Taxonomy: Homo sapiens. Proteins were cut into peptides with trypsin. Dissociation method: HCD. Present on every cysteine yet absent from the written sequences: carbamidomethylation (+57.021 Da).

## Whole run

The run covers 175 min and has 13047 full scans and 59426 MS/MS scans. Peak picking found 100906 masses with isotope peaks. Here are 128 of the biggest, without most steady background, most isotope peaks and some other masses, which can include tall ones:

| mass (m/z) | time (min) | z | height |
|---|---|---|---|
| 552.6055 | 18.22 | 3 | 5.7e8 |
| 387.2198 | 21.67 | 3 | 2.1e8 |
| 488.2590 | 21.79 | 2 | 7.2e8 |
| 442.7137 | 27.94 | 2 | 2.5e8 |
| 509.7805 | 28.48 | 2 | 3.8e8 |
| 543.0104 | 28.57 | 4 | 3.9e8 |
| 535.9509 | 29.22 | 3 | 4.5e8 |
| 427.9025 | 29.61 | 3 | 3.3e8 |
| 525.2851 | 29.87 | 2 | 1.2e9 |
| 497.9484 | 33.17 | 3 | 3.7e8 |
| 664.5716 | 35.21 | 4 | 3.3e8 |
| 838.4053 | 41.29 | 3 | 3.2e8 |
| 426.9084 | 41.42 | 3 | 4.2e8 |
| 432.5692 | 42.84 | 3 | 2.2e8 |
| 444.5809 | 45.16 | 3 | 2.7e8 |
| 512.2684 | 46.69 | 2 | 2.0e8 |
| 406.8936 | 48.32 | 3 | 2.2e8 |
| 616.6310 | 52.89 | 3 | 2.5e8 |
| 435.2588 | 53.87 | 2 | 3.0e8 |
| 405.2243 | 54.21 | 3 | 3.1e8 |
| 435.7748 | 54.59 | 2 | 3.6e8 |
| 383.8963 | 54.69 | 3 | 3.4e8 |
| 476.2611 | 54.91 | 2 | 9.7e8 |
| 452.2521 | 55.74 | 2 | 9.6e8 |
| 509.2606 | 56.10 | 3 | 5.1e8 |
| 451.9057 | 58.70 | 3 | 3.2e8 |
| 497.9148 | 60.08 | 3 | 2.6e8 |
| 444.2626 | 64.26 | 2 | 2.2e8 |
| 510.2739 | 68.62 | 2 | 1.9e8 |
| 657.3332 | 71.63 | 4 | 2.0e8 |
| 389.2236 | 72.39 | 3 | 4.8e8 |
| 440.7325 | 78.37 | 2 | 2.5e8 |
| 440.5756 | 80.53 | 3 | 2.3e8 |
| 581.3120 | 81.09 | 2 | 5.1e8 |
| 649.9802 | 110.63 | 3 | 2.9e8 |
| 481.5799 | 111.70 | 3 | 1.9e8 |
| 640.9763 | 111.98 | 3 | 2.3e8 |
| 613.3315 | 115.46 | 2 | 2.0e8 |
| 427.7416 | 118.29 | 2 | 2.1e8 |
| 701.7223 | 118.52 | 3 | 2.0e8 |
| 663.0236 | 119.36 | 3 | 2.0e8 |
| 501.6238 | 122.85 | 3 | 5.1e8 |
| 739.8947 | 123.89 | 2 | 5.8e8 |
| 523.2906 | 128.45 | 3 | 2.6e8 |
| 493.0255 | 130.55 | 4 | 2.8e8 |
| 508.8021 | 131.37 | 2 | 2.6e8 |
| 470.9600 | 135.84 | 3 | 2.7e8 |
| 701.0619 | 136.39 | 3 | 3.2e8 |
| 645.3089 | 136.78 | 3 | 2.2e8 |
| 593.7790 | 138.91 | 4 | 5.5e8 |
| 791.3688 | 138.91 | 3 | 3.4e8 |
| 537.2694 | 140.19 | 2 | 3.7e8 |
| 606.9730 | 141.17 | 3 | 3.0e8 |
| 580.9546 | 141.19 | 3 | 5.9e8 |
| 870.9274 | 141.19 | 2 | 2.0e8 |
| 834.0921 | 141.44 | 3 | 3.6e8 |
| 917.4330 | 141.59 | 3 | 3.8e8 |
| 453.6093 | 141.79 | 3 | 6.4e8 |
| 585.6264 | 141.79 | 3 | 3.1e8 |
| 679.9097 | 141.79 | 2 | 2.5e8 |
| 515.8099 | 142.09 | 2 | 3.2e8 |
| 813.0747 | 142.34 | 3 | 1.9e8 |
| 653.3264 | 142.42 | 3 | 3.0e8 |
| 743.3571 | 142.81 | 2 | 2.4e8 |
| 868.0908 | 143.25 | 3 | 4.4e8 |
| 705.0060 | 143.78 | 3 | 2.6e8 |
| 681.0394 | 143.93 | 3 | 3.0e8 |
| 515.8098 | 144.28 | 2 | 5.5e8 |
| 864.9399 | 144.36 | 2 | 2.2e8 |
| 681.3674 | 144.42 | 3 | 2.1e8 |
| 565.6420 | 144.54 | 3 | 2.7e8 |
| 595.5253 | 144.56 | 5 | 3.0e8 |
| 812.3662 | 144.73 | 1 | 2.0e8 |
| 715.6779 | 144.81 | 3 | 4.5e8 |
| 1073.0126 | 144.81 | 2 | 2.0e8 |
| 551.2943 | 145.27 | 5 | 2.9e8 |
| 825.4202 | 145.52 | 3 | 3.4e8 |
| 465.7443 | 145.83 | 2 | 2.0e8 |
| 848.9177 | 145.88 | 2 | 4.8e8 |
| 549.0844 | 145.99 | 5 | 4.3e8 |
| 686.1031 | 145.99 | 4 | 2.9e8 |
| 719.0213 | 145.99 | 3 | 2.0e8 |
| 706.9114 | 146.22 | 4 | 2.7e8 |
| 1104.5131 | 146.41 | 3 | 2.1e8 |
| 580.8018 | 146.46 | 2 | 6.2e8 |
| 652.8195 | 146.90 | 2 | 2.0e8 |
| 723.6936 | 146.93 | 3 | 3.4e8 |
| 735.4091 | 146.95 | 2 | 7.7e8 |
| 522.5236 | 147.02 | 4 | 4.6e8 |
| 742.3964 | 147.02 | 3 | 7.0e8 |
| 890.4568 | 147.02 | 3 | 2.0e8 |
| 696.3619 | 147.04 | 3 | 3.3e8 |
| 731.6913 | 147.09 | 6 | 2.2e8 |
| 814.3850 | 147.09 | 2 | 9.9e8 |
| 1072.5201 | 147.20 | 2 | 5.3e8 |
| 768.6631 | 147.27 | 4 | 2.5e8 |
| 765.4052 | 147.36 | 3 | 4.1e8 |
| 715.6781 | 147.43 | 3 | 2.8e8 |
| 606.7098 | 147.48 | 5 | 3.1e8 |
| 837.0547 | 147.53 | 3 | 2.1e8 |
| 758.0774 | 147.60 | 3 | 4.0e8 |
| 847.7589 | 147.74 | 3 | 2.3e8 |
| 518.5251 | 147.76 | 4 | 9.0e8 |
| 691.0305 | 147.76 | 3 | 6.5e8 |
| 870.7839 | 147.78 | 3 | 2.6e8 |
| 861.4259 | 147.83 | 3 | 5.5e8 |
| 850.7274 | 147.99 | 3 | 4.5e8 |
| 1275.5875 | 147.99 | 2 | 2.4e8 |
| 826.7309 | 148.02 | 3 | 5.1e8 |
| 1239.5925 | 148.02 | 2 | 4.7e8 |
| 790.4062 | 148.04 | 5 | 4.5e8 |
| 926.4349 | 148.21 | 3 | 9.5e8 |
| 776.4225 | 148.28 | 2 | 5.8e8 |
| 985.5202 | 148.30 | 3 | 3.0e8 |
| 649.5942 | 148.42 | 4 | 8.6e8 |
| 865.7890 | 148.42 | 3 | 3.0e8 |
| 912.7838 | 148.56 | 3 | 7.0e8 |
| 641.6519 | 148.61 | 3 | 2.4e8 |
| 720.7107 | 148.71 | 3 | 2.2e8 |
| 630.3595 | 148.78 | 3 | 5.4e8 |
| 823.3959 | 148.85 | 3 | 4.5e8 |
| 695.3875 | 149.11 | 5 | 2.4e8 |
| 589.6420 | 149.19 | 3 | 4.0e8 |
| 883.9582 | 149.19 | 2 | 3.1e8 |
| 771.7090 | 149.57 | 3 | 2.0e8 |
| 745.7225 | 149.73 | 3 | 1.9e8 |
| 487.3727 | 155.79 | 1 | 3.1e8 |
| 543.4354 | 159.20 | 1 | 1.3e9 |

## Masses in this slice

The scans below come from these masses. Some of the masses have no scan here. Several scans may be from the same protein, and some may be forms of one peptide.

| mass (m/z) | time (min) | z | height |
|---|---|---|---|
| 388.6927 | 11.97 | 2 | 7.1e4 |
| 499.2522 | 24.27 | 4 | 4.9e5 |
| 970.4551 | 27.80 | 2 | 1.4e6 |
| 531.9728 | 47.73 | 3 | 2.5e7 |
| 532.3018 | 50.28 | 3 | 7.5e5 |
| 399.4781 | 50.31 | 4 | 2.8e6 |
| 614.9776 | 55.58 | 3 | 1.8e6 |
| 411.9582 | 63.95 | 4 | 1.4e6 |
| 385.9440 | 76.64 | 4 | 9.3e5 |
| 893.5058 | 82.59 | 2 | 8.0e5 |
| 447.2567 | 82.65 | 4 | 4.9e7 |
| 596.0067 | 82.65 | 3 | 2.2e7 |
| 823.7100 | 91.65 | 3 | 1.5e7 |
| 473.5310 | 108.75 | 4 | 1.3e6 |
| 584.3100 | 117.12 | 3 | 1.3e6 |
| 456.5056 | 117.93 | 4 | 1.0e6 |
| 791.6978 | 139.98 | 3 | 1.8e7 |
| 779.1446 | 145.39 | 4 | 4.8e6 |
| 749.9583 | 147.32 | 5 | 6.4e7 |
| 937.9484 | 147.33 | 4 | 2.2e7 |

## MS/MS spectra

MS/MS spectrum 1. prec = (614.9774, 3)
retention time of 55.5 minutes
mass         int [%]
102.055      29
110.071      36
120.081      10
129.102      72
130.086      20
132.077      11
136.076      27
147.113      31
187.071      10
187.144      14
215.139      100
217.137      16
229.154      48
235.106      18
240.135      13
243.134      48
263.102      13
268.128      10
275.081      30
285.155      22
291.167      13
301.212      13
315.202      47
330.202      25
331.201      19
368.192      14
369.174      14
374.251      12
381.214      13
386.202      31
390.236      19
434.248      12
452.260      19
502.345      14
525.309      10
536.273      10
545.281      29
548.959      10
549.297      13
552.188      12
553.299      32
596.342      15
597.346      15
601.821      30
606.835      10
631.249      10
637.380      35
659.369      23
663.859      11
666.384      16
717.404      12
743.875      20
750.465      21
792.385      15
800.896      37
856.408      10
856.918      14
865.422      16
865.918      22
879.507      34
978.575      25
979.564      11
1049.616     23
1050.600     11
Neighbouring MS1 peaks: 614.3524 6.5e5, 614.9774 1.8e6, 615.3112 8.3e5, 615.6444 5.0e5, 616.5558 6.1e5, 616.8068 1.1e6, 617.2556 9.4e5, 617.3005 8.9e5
Call: LENCNYAVELGKHPAK (very high, 99%)
From: Plastin-3 (PLS3, P13797)
Peaks accounted for: 102.055: imm(E), 110.071: imm(H), 129.102: y1-H2O, 130.086: y1-NH3, 136.076: imm(Y), 147.113: y1, 215.139: a2, 235.106: internal YA, 243.134: b2, 275.081: internal NC, 315.202: y3, 434.248: y4-H2O, 452.260: y4, 525.309: y10^2+, 552.188: internal NCNY, 606.835: y11^2+, 631.249: b5, 637.380: y6, 663.859: y12^2+, 743.875: y13^2+, 750.465: y7, 792.385: y14-NH3^2+, 800.896: y14^2+, 856.408: y15-H2O^2+, 856.918: y15-NH3^2+, 865.422: y15^2+, 865.918: y15^2+ M+1, 879.507: y8, 978.575: y9, 1049.616: y10

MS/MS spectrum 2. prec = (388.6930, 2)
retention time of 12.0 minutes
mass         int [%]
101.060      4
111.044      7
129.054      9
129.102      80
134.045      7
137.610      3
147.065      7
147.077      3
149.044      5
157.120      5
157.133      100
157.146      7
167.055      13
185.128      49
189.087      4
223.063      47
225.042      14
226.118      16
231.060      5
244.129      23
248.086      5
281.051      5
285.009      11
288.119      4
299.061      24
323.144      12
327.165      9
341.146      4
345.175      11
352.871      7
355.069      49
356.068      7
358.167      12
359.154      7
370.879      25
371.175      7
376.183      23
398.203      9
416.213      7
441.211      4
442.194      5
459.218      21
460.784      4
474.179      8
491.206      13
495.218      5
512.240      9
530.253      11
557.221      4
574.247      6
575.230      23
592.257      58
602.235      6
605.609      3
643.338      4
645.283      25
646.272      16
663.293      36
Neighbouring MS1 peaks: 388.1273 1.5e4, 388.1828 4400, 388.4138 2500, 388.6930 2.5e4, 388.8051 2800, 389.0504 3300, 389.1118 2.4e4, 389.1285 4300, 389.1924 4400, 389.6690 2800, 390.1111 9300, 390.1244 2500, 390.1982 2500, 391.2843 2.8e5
Call: LATDKND (very high, 99%)
From: Ferritin heavy chain (FTH1, P02794)
Peaks accounted for: 134.045: y1, 157.133: a2, 185.128: b2, 231.060: y2-NH3, 244.129: internal DK, 248.086: y2, 288.119: y5-NH3^2+, 323.144: y6-H2O^2+, 327.165: internal TDK-H2O, 345.175: internal TDK, 358.167: y3-H2O, 359.154: y3-NH3, 376.183: y3, 416.213: internal ATDK, 459.218: internal TDKN, 474.179: y4-NH3, 491.206: y4, 574.247: y5-H2O, 575.230: y5-NH3, 592.257: y5, 643.338: b6, 645.283: y6-H2O, 646.272: y6-NH3, 663.293: y6

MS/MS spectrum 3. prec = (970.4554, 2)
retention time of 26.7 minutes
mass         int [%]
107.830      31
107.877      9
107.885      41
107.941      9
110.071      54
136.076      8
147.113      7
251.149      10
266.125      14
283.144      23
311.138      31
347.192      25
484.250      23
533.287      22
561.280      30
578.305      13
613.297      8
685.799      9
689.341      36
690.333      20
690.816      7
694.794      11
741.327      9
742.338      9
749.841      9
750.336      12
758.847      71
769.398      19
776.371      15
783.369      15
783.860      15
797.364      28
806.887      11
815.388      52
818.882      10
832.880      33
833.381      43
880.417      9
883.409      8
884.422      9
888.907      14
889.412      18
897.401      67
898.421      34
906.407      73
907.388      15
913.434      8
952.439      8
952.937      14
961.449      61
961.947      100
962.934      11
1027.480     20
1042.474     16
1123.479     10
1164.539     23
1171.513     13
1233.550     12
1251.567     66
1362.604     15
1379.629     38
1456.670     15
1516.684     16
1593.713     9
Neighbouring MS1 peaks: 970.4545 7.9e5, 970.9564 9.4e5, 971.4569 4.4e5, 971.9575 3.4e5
Call: YFLHQSHEEREHAEK (very high, 99%)
From: Ferritin heavy chain (FTH1, P02794)
Peaks accounted for: 110.071: imm(H), 136.076: imm(Y), 147.113: y1, 251.149: internal LH, 266.125: internal HQ, 283.144: a2, 311.138: b2, 347.192: y3, 484.250: y4, 533.287: a4, 561.280: b4, 613.297: y5, 689.341: b5, 749.841: y12-H2O^2+, 750.336: y12-NH3^2+, 758.847: y12^2+, 769.398: y6, 776.371: b6, 797.364: b12^2+, 815.388: y13^2+, 832.880: b13^2+, 833.381: b13^2+ M+1, 880.417: y7-H2O, 897.401: b14^2+, 913.434: b7, 961.449: prec-H2O^2+, 961.947: prec-NH3^2+, 1027.480: y8, 1042.474: b8, 1164.539: y9, 1171.513: b9, 1233.550: y10-H2O, 1251.567: y10, 1362.604: y11-NH3, 1379.629: y11, 1456.670: b11, 1516.684: y12, 1593.713: b12

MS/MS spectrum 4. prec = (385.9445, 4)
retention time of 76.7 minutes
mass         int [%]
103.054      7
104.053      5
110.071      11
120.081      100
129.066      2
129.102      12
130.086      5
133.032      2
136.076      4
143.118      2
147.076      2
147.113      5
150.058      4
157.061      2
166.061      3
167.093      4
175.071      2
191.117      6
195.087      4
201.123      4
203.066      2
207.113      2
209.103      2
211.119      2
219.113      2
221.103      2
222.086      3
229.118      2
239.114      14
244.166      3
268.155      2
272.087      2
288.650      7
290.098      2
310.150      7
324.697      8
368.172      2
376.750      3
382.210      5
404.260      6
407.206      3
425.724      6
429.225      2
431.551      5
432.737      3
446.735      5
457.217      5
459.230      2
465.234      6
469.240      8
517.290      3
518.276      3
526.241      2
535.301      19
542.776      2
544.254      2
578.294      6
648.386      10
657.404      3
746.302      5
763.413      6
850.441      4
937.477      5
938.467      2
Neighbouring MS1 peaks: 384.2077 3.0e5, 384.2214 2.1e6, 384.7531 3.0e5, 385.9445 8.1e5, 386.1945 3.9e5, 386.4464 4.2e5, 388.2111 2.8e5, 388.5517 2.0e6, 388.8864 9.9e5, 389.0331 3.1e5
Call: FTHAFSSDLMRTK (very high, 99%)
From: Fructose-2,6-bisphosphatase TIGAR (TIGAR, Q9NQ88)
Peaks accounted for: 104.053: imm(M), 110.071: imm(H), 120.081: imm(F), 129.102: y1-H2O, 130.086: y1-NH3, 147.076: internal SS-CO, 147.113: y1, 157.061: internal SS-H2O, 175.071: internal SS, 191.117: internal AF-CO, 201.123: internal DL-CO, 203.066: internal SD, 209.103: internal HA, 211.119: internal TH-CO, 219.113: internal AF, 221.103: internal TH-H2O, 229.118: internal DL, 239.114: internal TH, 268.155: y4^2+, 272.087: internal SSD-H2O, 290.098: internal SSD, 310.150: internal THA, 324.697: y5^2+, 368.172: b3-H2O, 382.210: y6^2+, 404.260: y3, 425.724: y7^2+, 429.225: a4, 431.551: y11^3+, 457.217: b4, 465.234: y12^3+, 469.240: y8^2+, 517.290: y4-H2O, 518.276: y4-NH3, 535.301: y4, 542.776: y9^2+, 578.294: y10^2+, 648.386: y5, 763.413: y6, 850.441: y7, 937.477: y8

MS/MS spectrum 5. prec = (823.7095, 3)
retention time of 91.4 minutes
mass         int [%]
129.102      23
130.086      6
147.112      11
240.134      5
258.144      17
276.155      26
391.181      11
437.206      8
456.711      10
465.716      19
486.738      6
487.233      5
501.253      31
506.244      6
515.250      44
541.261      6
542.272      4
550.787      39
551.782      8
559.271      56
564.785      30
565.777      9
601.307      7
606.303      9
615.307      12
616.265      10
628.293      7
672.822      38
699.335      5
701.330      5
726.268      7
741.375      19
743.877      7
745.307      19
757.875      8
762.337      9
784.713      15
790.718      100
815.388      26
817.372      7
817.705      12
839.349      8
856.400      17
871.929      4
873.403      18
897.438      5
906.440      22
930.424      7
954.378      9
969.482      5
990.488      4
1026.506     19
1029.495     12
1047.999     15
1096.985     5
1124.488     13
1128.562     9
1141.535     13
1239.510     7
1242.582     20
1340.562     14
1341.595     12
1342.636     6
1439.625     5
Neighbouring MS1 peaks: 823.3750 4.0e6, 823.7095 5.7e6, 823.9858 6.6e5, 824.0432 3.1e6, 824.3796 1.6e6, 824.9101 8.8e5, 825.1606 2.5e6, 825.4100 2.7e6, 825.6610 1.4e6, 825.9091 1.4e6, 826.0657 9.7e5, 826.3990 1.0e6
Call: no peptide assigned

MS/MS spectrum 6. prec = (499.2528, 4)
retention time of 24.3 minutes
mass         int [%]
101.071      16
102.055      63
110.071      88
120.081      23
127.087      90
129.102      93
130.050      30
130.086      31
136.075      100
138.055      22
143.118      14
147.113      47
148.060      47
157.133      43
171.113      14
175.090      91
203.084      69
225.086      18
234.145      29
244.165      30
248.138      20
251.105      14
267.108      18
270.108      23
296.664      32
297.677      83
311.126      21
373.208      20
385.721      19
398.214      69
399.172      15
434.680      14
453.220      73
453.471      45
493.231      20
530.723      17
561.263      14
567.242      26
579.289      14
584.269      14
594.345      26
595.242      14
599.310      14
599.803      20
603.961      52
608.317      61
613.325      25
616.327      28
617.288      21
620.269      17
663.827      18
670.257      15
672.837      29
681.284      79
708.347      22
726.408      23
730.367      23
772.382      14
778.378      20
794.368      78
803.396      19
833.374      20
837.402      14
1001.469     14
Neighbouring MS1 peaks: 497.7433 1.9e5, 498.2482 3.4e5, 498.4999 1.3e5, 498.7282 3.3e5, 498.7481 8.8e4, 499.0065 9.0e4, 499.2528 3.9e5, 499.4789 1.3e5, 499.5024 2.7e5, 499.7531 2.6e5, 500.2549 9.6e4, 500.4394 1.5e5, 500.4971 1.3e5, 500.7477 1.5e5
Call: AIHEQAESSRDLCRPPK (very high, 99%)
From: Protein ZNF365 (ZNF365, Q70YC5)
Peaks accounted for: 101.071: imm(Q), 102.055: imm(E), 110.071: imm(H), 129.102: y1-H2O, 130.086: y1-NH3, 147.113: y1, 157.133: a2, 171.113: y3^2+, 244.165: y2, 385.721: y6^2+, 453.220: y15^4+, 453.471: y15^4+ M+1, 579.289: b5, 599.310: y10-H2O^2+, 599.803: y10-NH3^2+, 603.961: y15^3+, 608.317: y10^2+, 663.827: y11-H2O^2+, 672.837: y11^2+, 772.382: y13^2+

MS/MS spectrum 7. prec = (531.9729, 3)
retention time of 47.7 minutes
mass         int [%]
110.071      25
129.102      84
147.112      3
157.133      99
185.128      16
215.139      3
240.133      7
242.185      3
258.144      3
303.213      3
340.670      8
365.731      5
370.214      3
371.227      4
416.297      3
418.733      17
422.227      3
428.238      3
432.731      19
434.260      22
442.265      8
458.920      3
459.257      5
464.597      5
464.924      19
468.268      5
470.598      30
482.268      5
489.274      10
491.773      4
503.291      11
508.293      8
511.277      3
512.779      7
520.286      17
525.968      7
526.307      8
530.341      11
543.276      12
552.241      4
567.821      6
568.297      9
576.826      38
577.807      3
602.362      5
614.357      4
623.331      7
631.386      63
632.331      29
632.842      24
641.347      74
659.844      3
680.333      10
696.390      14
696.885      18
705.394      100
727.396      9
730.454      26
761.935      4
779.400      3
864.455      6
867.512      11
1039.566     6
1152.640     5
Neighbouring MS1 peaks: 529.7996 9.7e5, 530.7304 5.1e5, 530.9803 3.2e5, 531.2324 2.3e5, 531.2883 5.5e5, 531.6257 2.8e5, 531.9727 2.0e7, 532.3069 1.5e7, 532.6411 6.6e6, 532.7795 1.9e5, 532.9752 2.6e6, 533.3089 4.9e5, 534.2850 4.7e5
Call: AIKELGDHVTNLRK (very high, 99%)
From: Ferritin heavy chain (FTH1, P02794)
Peaks accounted for: 110.071: imm(H), 129.102: y1-H2O, 147.112: y1, 157.133: a2, 185.128: b2, 240.133: internal KE-H2O, 242.185: internal IK, 258.144: internal KE, 303.213: y2, 365.731: y6^2+, 371.227: internal IKE, 416.297: y3, 432.731: b8^2+, 434.260: y7^2+, 442.265: b4, 470.598: y12^3+, 482.268: b9^2+, 491.773: y8^2+, 508.293: y13^3+, 511.277: y9-H2O^2+, 520.286: y9^2+, 525.968: prec-H2O^3+, 526.307: prec-H2O^3+ M+1, 530.341: y4, 567.821: y10-H2O^2+, 576.826: y10^2+, 614.357: y5-NH3, 631.386: y5, 641.347: y11^2+, 696.390: y12-H2O^2+, 696.885: y12-NH3^2+, 705.394: y12^2+, 727.396: b7, 730.454: y6, 761.935: y13^2+, 864.455: b8, 867.512: y7, 1039.566: y9, 1152.640: y10

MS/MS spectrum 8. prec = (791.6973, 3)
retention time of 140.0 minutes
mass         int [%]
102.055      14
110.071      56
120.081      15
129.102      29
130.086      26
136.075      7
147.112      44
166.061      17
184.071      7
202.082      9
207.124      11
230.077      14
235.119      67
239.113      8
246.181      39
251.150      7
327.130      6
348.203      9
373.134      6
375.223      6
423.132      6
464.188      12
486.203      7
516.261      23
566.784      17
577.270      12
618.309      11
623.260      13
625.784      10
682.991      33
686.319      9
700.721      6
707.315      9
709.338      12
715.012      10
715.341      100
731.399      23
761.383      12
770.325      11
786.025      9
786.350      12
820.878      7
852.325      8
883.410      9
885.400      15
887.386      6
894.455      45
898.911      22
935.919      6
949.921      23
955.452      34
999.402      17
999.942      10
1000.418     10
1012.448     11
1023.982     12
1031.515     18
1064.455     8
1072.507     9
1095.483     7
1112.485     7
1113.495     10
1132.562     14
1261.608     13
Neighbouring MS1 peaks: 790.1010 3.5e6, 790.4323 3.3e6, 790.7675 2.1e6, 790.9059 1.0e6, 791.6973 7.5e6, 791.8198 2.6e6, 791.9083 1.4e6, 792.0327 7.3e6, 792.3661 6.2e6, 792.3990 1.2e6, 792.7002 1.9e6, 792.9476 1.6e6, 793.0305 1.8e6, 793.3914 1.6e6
Call: NDPHLCDFIETHYLNEQ[+0.9840]VK (moderate, 80%); or NDPHLCDFIETHYLN[+0.9840]EQVK (very low, 15%)
Same sequence; the site is what is uncertain.
From: Ferritin heavy chain (FTH1, P02794)
Peaks accounted for (top candidate): 102.055: imm(E), 110.071: imm(H), 120.081: imm(F), 129.102: y1-H2O, 130.086: y1-NH3, 136.075: imm(Y), 147.112: y1, 202.082: a2, 207.124: internal PH-CO, 230.077: b2, 235.119: internal PH, 239.113: internal TH, 246.181: y2, 251.150: internal HL, 327.130: b3, 348.203: internal PHL, 373.134: internal NEQ[+0.9840], 375.223: y3, 423.132: internal CDF, 464.188: b4, 516.261: y8^2+, 566.784: y9^2+, 577.270: b5, 618.309: y5, 623.260: internal PHLCD, 682.991: y16^3+, 715.341: y17^3+, 731.399: y6, 761.383: y12^2+, 770.325: internal PHLCDF, 786.025: prec-NH3^3+, 852.325: b7, 894.455: y7, 898.911: y14^2+, 955.452: y15^2+, 999.402: b8, 999.942: b16^2+, 1023.982: y16^2+, 1031.515: y8, 1064.455: b17^2+, 1072.507: y17^2+, 1112.485: b9, 1132.562: y9, 1261.608: y10

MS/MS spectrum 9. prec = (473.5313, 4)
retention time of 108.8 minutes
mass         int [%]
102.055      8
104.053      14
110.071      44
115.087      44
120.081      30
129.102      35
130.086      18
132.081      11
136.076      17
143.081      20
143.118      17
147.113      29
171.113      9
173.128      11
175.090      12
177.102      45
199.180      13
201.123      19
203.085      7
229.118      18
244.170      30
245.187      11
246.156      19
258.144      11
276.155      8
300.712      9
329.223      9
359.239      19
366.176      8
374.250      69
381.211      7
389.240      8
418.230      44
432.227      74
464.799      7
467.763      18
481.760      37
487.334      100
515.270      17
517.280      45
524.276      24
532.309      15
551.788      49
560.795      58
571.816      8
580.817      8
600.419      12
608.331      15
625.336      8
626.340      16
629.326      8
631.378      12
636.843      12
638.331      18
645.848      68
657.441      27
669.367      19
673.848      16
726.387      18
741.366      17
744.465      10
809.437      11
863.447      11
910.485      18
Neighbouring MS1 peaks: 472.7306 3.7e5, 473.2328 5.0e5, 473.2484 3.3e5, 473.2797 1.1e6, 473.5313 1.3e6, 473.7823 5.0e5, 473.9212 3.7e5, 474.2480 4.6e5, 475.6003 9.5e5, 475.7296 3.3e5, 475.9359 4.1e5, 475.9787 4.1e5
Call: GIRLNDGHVASLGLLARK picked at isotope +1 (very high, 99%)
From: Ras-specific guanine nucleotide-releasing factor 1 (RASGRF1, Q13972)
Peaks accounted for: 110.071: imm(H), 129.102: y1-H2O, 130.086: y1-NH3, 143.118: a2, 147.113: y1, 171.113: b2, 173.128: internal SL-CO, 201.123: internal SL, 244.170: y4^2+, 258.144: internal VAS, 300.712: y5^2+, 329.223: y6^2+, 374.250: y3, 432.227: b8^2+, 464.799: y9^2+, 481.760: b9^2+, 487.334: y4, 517.280: b10^2+, 551.788: b11-H2O^2+, 560.795: b11^2+, 600.419: y5, 608.331: b12-H2O^2+, 636.843: b13-H2O^2+, 645.848: b13^2+, 657.441: y6, 669.367: b6, 726.387: b7, 863.447: b8

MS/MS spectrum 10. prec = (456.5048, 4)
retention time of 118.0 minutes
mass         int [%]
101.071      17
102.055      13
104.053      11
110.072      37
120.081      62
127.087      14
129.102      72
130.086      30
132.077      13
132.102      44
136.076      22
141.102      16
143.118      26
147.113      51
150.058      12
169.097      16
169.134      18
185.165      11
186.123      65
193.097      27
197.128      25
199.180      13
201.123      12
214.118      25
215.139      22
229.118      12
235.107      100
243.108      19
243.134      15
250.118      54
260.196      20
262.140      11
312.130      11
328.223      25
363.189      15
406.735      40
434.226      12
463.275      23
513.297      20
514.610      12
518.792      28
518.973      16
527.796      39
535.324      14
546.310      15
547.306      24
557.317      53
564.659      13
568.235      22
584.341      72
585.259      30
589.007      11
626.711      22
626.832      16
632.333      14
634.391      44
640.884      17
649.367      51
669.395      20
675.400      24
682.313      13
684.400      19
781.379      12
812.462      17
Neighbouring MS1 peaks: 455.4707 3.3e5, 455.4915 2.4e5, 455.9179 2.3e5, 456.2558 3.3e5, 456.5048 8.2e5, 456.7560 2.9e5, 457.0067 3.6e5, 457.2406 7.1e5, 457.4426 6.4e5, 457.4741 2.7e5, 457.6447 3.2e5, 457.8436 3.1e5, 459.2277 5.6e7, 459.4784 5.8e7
Call: NVNQSLLELHKLATDK (very high, 99%)
From: Ferritin heavy chain (FTH1, P02794)
Peaks accounted for: 101.071: imm(Q), 102.055: imm(E), 110.072: imm(H), 129.102: y1-H2O, 130.086: y1-NH3, 147.113: y1, 186.123: a2, 214.118: b2, 262.140: y2, 363.189: y3, 406.735: y7^2+, 434.226: y4, 463.275: y8^2+, 518.792: y9-H2O^2+, 527.796: y9^2+, 547.306: y5, 584.341: y10^2+, 640.884: y11^2+, 675.400: y6, 684.400: y12^2+, 812.462: y7

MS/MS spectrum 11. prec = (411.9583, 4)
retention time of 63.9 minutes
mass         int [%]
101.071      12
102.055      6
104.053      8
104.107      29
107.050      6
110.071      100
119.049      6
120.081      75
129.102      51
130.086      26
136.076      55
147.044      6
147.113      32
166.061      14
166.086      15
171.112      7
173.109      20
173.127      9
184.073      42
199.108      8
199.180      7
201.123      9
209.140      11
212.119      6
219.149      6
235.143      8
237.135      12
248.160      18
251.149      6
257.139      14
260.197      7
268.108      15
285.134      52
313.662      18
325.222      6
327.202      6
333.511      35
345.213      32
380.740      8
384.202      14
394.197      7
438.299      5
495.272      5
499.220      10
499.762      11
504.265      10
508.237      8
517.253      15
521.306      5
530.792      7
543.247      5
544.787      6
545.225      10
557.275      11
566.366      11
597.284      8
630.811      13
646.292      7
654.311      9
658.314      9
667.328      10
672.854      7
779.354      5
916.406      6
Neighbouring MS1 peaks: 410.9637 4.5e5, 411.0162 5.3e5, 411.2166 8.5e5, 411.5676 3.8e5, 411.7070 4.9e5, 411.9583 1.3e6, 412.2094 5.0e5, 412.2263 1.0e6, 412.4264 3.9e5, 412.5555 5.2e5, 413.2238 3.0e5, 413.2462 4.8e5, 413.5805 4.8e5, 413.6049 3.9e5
Call: FHVFDMRTQHPTK picked at isotope +1 (very high, 99%)
From: Dynein axonemal assembly factor 10 (DNAAF10, Q96MX6)
Peaks accounted for: 101.071: imm(Q), 104.053: imm(M), 110.071: imm(H), 120.081: imm(F), 129.102: y1-H2O, 130.086: y1-NH3, 147.113: y1, 171.112: internal PT-CO, 173.109: y3^2+, 199.108: internal PT, 209.140: internal HV-CO, 237.135: internal HV, 248.160: y2, 257.139: a2, 285.134: b2, 327.202: y3-H2O, 333.511: y8^3+, 345.213: y3, 384.202: b3, 499.762: y8^2+, 517.253: internal MRTQ, 557.275: y9^2+, 630.811: y10^2+, 646.292: b5, 916.406: b7-NH3

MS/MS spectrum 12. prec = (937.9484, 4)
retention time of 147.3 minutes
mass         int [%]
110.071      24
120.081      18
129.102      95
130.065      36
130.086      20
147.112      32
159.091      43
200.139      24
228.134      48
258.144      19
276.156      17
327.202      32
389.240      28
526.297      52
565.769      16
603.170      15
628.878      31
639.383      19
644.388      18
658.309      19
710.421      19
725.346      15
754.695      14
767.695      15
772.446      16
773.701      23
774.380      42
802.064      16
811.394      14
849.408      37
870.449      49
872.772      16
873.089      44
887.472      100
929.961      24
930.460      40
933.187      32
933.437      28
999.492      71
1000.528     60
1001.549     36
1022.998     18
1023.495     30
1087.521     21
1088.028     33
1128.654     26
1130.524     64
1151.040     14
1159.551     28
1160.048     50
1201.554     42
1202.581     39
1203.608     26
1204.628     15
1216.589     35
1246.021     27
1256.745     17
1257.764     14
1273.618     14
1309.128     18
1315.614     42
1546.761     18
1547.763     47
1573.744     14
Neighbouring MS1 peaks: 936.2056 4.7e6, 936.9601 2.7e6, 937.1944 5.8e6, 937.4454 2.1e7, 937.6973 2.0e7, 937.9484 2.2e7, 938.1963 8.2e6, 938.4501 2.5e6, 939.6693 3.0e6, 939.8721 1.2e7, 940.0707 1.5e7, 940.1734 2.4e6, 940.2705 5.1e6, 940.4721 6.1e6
Call: GGRIFLQDIKKPDCDDWESGLNAMECALHLEK picked at isotope +3 (moderate, 75%); or GGRIFLQDIKKPDCDDWESGLN[+0.9840]AMECALHLEK picked at isotope +2 (very low, 25%)
The extra dalton could be deamidation or an isotope peak.
From: Ferritin heavy chain (FTH1, P02794)
Peaks accounted for (top candidate): 110.071: imm(H), 120.081: imm(F), 129.102: y1-H2O, 130.086: y1-NH3, 147.112: y1, 159.091: imm(W), 200.139: internal LN-CO, 228.134: internal LN, 258.144: y2-H2O, 276.156: y2, 389.240: y3, 526.297: y4, 565.769: y9^2+, 603.170: internal PDCDD, 628.878: b11^2+, 639.383: y5, 644.388: b6, 658.309: y11^2+, 710.421: y6, 725.346: b18^3+, 772.446: b7, 870.449: y7, 887.472: b8, 929.961: b16^2+, 930.460: b16^2+ M+1, 999.492: y8, 1022.998: b17^2+, 1023.495: b17^2+ M+1, 1087.521: b18^2+, 1088.028: b18^2+ M+1, 1128.654: b10, 1130.524: y9, 1151.040: b20-NH3^2+, 1159.551: b20^2+, 1160.048: b20^2+ M+1, 1256.745: b11, 1315.614: y11

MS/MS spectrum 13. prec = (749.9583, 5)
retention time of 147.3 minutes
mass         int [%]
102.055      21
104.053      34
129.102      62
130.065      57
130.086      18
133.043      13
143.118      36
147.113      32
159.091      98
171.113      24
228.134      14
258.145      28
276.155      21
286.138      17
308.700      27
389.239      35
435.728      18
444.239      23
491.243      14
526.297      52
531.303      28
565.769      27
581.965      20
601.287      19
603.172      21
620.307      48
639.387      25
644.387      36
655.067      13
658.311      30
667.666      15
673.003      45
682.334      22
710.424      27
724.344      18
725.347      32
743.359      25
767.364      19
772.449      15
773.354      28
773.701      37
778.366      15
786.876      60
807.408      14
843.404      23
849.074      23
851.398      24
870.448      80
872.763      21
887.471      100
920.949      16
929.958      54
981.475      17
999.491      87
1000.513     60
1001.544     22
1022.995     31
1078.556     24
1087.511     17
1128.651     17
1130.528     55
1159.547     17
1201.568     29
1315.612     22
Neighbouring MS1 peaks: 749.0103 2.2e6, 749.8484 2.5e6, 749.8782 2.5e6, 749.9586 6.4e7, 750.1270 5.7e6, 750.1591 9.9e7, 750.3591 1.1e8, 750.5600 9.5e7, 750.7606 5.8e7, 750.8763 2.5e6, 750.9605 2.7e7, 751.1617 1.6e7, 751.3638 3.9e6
Call: GGRIFLQDIKKPDCDDWESGLNAMECALHLEK (very high, 99%)
From: Ferritin heavy chain (FTH1, P02794)
Peaks accounted for: 102.055: imm(E), 104.053: imm(M), 129.102: y1-H2O, 130.086: y1-NH3, 133.043: imm(C(cam)), 143.118: internal GL-CO, 147.113: y1, 159.091: imm(W), 171.113: internal GL, 228.134: internal LN, 258.145: y2-H2O, 276.155: y2, 389.239: y3, 435.728: y7^2+, 444.239: b8^2+, 491.243: y8-H2O^2+, 526.297: y4, 531.303: b5, 565.769: y9^2+, 581.965: b15^3+, 601.287: y10^2+, 603.172: internal PDCDD, 620.307: b16^3+, 639.387: y5, 644.387: b6, 658.311: y11^2+, 682.334: b17^3+, 710.424: y6, 725.347: b18^3+, 743.359: y13^2+, 772.449: b7, 778.366: y14-NH3^2+, 786.876: y14^2+, 849.074: b22^3+, 851.398: y15^2+, 870.448: y7, 887.471: b8, 920.949: b16-H2O^2+, 929.958: b16^2+, 981.475: y8-H2O, 999.491: y8, 1022.995: b17^2+, 1087.511: b18^2+, 1128.651: b10, 1130.528: y9, 1159.547: b20^2+, 1201.568: y10, 1315.612: y11

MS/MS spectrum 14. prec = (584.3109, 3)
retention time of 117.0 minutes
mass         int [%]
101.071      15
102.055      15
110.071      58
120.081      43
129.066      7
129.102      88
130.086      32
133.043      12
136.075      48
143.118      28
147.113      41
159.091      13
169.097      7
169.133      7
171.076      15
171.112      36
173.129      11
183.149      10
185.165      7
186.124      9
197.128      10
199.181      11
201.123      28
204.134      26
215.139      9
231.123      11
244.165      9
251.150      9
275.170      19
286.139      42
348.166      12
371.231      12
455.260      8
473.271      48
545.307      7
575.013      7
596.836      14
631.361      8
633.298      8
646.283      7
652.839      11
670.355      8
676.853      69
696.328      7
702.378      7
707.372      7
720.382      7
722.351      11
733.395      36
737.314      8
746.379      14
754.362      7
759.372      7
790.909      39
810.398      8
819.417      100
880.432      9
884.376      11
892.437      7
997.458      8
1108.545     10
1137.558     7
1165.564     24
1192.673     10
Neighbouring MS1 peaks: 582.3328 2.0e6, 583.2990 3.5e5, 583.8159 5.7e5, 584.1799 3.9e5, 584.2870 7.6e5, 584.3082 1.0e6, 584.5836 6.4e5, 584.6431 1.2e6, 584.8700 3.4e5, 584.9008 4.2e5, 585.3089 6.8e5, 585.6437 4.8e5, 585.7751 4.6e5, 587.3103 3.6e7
Call: LGDICTSLRYVPTAGK (very high, 99%)
From: Synaptotagmin-2 (SYT2, Q8N9I0)
Peaks accounted for: 101.071: internal AG-CO, 129.066: internal AG, 129.102: y1-H2O, 130.086: y1-NH3, 133.043: imm(C(cam)), 136.075: imm(Y), 143.118: a2, 147.113: y1, 169.133: internal VP-CO, 171.112: b2, 173.129: internal SL-CO, 186.124: y2-H2O, 197.128: internal VP, 201.123: internal SL, 204.134: y2, 275.170: y3, 286.139: b3, 455.260: y5-H2O, 473.271: y5, 596.836: y11^2+, 676.853: y12^2+, 733.395: y13^2+, 790.909: y14^2+, 819.417: y15^2+, 1192.673: y11

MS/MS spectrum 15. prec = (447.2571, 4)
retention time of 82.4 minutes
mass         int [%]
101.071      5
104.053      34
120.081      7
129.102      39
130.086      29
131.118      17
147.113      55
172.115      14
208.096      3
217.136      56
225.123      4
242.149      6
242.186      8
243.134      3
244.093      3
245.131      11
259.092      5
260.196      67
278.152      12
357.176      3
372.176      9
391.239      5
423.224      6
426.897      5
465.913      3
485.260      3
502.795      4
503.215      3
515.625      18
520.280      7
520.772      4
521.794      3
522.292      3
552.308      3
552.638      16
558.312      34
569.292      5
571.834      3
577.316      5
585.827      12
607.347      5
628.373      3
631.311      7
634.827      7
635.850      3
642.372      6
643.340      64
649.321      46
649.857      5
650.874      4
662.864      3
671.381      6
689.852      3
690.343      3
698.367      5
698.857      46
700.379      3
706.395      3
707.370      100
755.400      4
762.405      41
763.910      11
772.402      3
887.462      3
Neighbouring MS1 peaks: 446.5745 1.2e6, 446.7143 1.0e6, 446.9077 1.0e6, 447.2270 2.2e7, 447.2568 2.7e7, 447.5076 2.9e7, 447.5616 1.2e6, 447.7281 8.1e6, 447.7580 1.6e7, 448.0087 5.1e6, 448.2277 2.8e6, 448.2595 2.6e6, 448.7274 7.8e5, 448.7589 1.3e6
Call: LQNQRGGRIFLQDIK (very high, 99%)
From: Ferritin heavy chain (FTH1, P02794)
Peaks accounted for: 101.071: imm(Q), 120.081: imm(F), 129.102: y1-H2O, 130.086: y1-NH3, 147.113: y1, 225.123: b2-NH3, 242.149: b2, 242.186: y2-H2O, 260.196: y2, 357.176: internal LQD, 515.625: y13^3+, 558.312: y14^3+, 577.316: b10-NH3^2+, 585.827: b10^2+, 642.372: b11^2+, 706.395: b12^2+, 755.400: b13-NH3^2+, 763.910: b13^2+
Likely also present: MLEEIMK, charge 2, m/z 447.23; its peaks: 245.131: b2, 278.152: y2, 391.239: y3, 503.215: b4, 520.280: y4, 649.321: y5, 762.405: y6

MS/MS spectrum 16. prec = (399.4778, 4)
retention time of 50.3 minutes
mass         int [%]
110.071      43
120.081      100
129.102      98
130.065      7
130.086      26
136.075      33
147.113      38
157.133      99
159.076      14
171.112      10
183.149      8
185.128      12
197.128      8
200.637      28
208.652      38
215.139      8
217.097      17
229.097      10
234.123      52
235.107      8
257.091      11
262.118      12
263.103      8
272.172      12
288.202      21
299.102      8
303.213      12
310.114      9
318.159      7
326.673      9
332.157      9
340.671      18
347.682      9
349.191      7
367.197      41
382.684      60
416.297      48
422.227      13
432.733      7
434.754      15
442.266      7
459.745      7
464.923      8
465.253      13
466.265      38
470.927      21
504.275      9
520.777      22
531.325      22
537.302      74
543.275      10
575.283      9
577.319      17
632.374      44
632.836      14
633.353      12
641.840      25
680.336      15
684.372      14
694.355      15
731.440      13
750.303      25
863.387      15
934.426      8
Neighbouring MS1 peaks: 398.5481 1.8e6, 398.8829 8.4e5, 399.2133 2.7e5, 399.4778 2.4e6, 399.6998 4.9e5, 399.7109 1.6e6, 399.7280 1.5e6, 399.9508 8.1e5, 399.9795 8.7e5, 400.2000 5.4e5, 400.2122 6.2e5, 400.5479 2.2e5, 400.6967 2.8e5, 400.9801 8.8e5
Compared with scan 7, this peptide measures about 0.99 Da heavier. The peaks in common include that scan's b2, b4, b8^2+, y1, y2 and y3. Moved by the same mass, divided by the ion's charge: that scan's y4 to 531.325, y5 to 632.374, y6 to 731.440, y7^2+ to 434.754, y9^2+ to 520.777.
Call: AIKELGDHVTN[+0.9840]LRK (very high, 99%)
From: Ferritin heavy chain (FTH1, P02794)
Peaks accounted for: 110.071: imm(H), 129.102: y1-H2O, 130.086: y1-NH3, 147.113: y1, 157.133: a2, 185.128: b2, 208.652: y3^2+, 303.213: y2, 310.114: internal GDH, 416.297: y3, 432.733: b8^2+, 434.754: y7^2+, 442.266: b4, 470.927: y12^3+, 520.777: y9^2+, 531.325: y4, 577.319: y10^2+, 632.374: y5, 632.836: y11-H2O^2+, 641.840: y11^2+, 731.440: y6

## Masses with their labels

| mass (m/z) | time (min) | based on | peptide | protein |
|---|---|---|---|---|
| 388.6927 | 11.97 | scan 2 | LATDKND | FTH1 |
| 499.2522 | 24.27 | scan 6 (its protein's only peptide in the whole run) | AIHEQAESSRDLCRPPK | ZNF365 (rests on one peptide) |
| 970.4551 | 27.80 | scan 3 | YFLHQSHEEREHAEK | FTH1 |
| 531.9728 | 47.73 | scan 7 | AIKELGDHVTNLRK | FTH1 |
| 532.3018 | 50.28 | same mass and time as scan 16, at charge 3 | AIKELGDHVTN[+0.9840]LRK | FTH1 |
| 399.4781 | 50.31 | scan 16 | AIKELGDHVTN[+0.9840]LRK | FTH1 |
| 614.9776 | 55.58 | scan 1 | LENCNYAVELGKHPAK | PLS3 |
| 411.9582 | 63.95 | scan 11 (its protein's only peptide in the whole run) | FHVFDMRTQHPTK picked at isotope +1 | DNAAF10 (rests on one peptide) |
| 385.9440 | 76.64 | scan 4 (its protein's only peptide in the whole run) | FTHAFSSDLMRTK | TIGAR (rests on one peptide) |
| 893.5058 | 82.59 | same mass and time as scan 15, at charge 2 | LQNQRGGRIFLQDIK | FTH1 |
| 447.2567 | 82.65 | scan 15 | LQNQRGGRIFLQDIK | FTH1 |
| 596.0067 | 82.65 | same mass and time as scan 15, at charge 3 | LQNQRGGRIFLQDIK | FTH1 |
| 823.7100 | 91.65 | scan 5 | unknown | - |
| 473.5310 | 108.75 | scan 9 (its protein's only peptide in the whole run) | GIRLNDGHVASLGLLARK picked at isotope +1 | RASGRF1 (rests on one peptide) |
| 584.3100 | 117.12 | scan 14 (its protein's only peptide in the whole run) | LGDICTSLRYVPTAGK | SYT2 (rests on one peptide) |
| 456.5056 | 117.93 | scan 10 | NVNQSLLELHKLATDK | FTH1 |
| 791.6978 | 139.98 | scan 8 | NDPHLCDFIETHYLNEQ[+0.9840]VK (site uncertain) | FTH1 |
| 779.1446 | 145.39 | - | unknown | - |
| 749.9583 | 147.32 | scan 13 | GGRIFLQDIKKPDCDDWESGLNAMECALHLEK | FTH1 |
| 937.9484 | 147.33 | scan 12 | GGRIFLQDIKKPDCDDWESGLNAMECALHLEK picked at isotope +3 (uncertain) | FTH1 |

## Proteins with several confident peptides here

- Scans 2, 3, 7, 8, 10, 12, 13, 15 and 16: 7 peptides of Ferritin heavy chain (FTH1, P02794). These scans cover residues 55-69 and 73-158 of its 183 residues.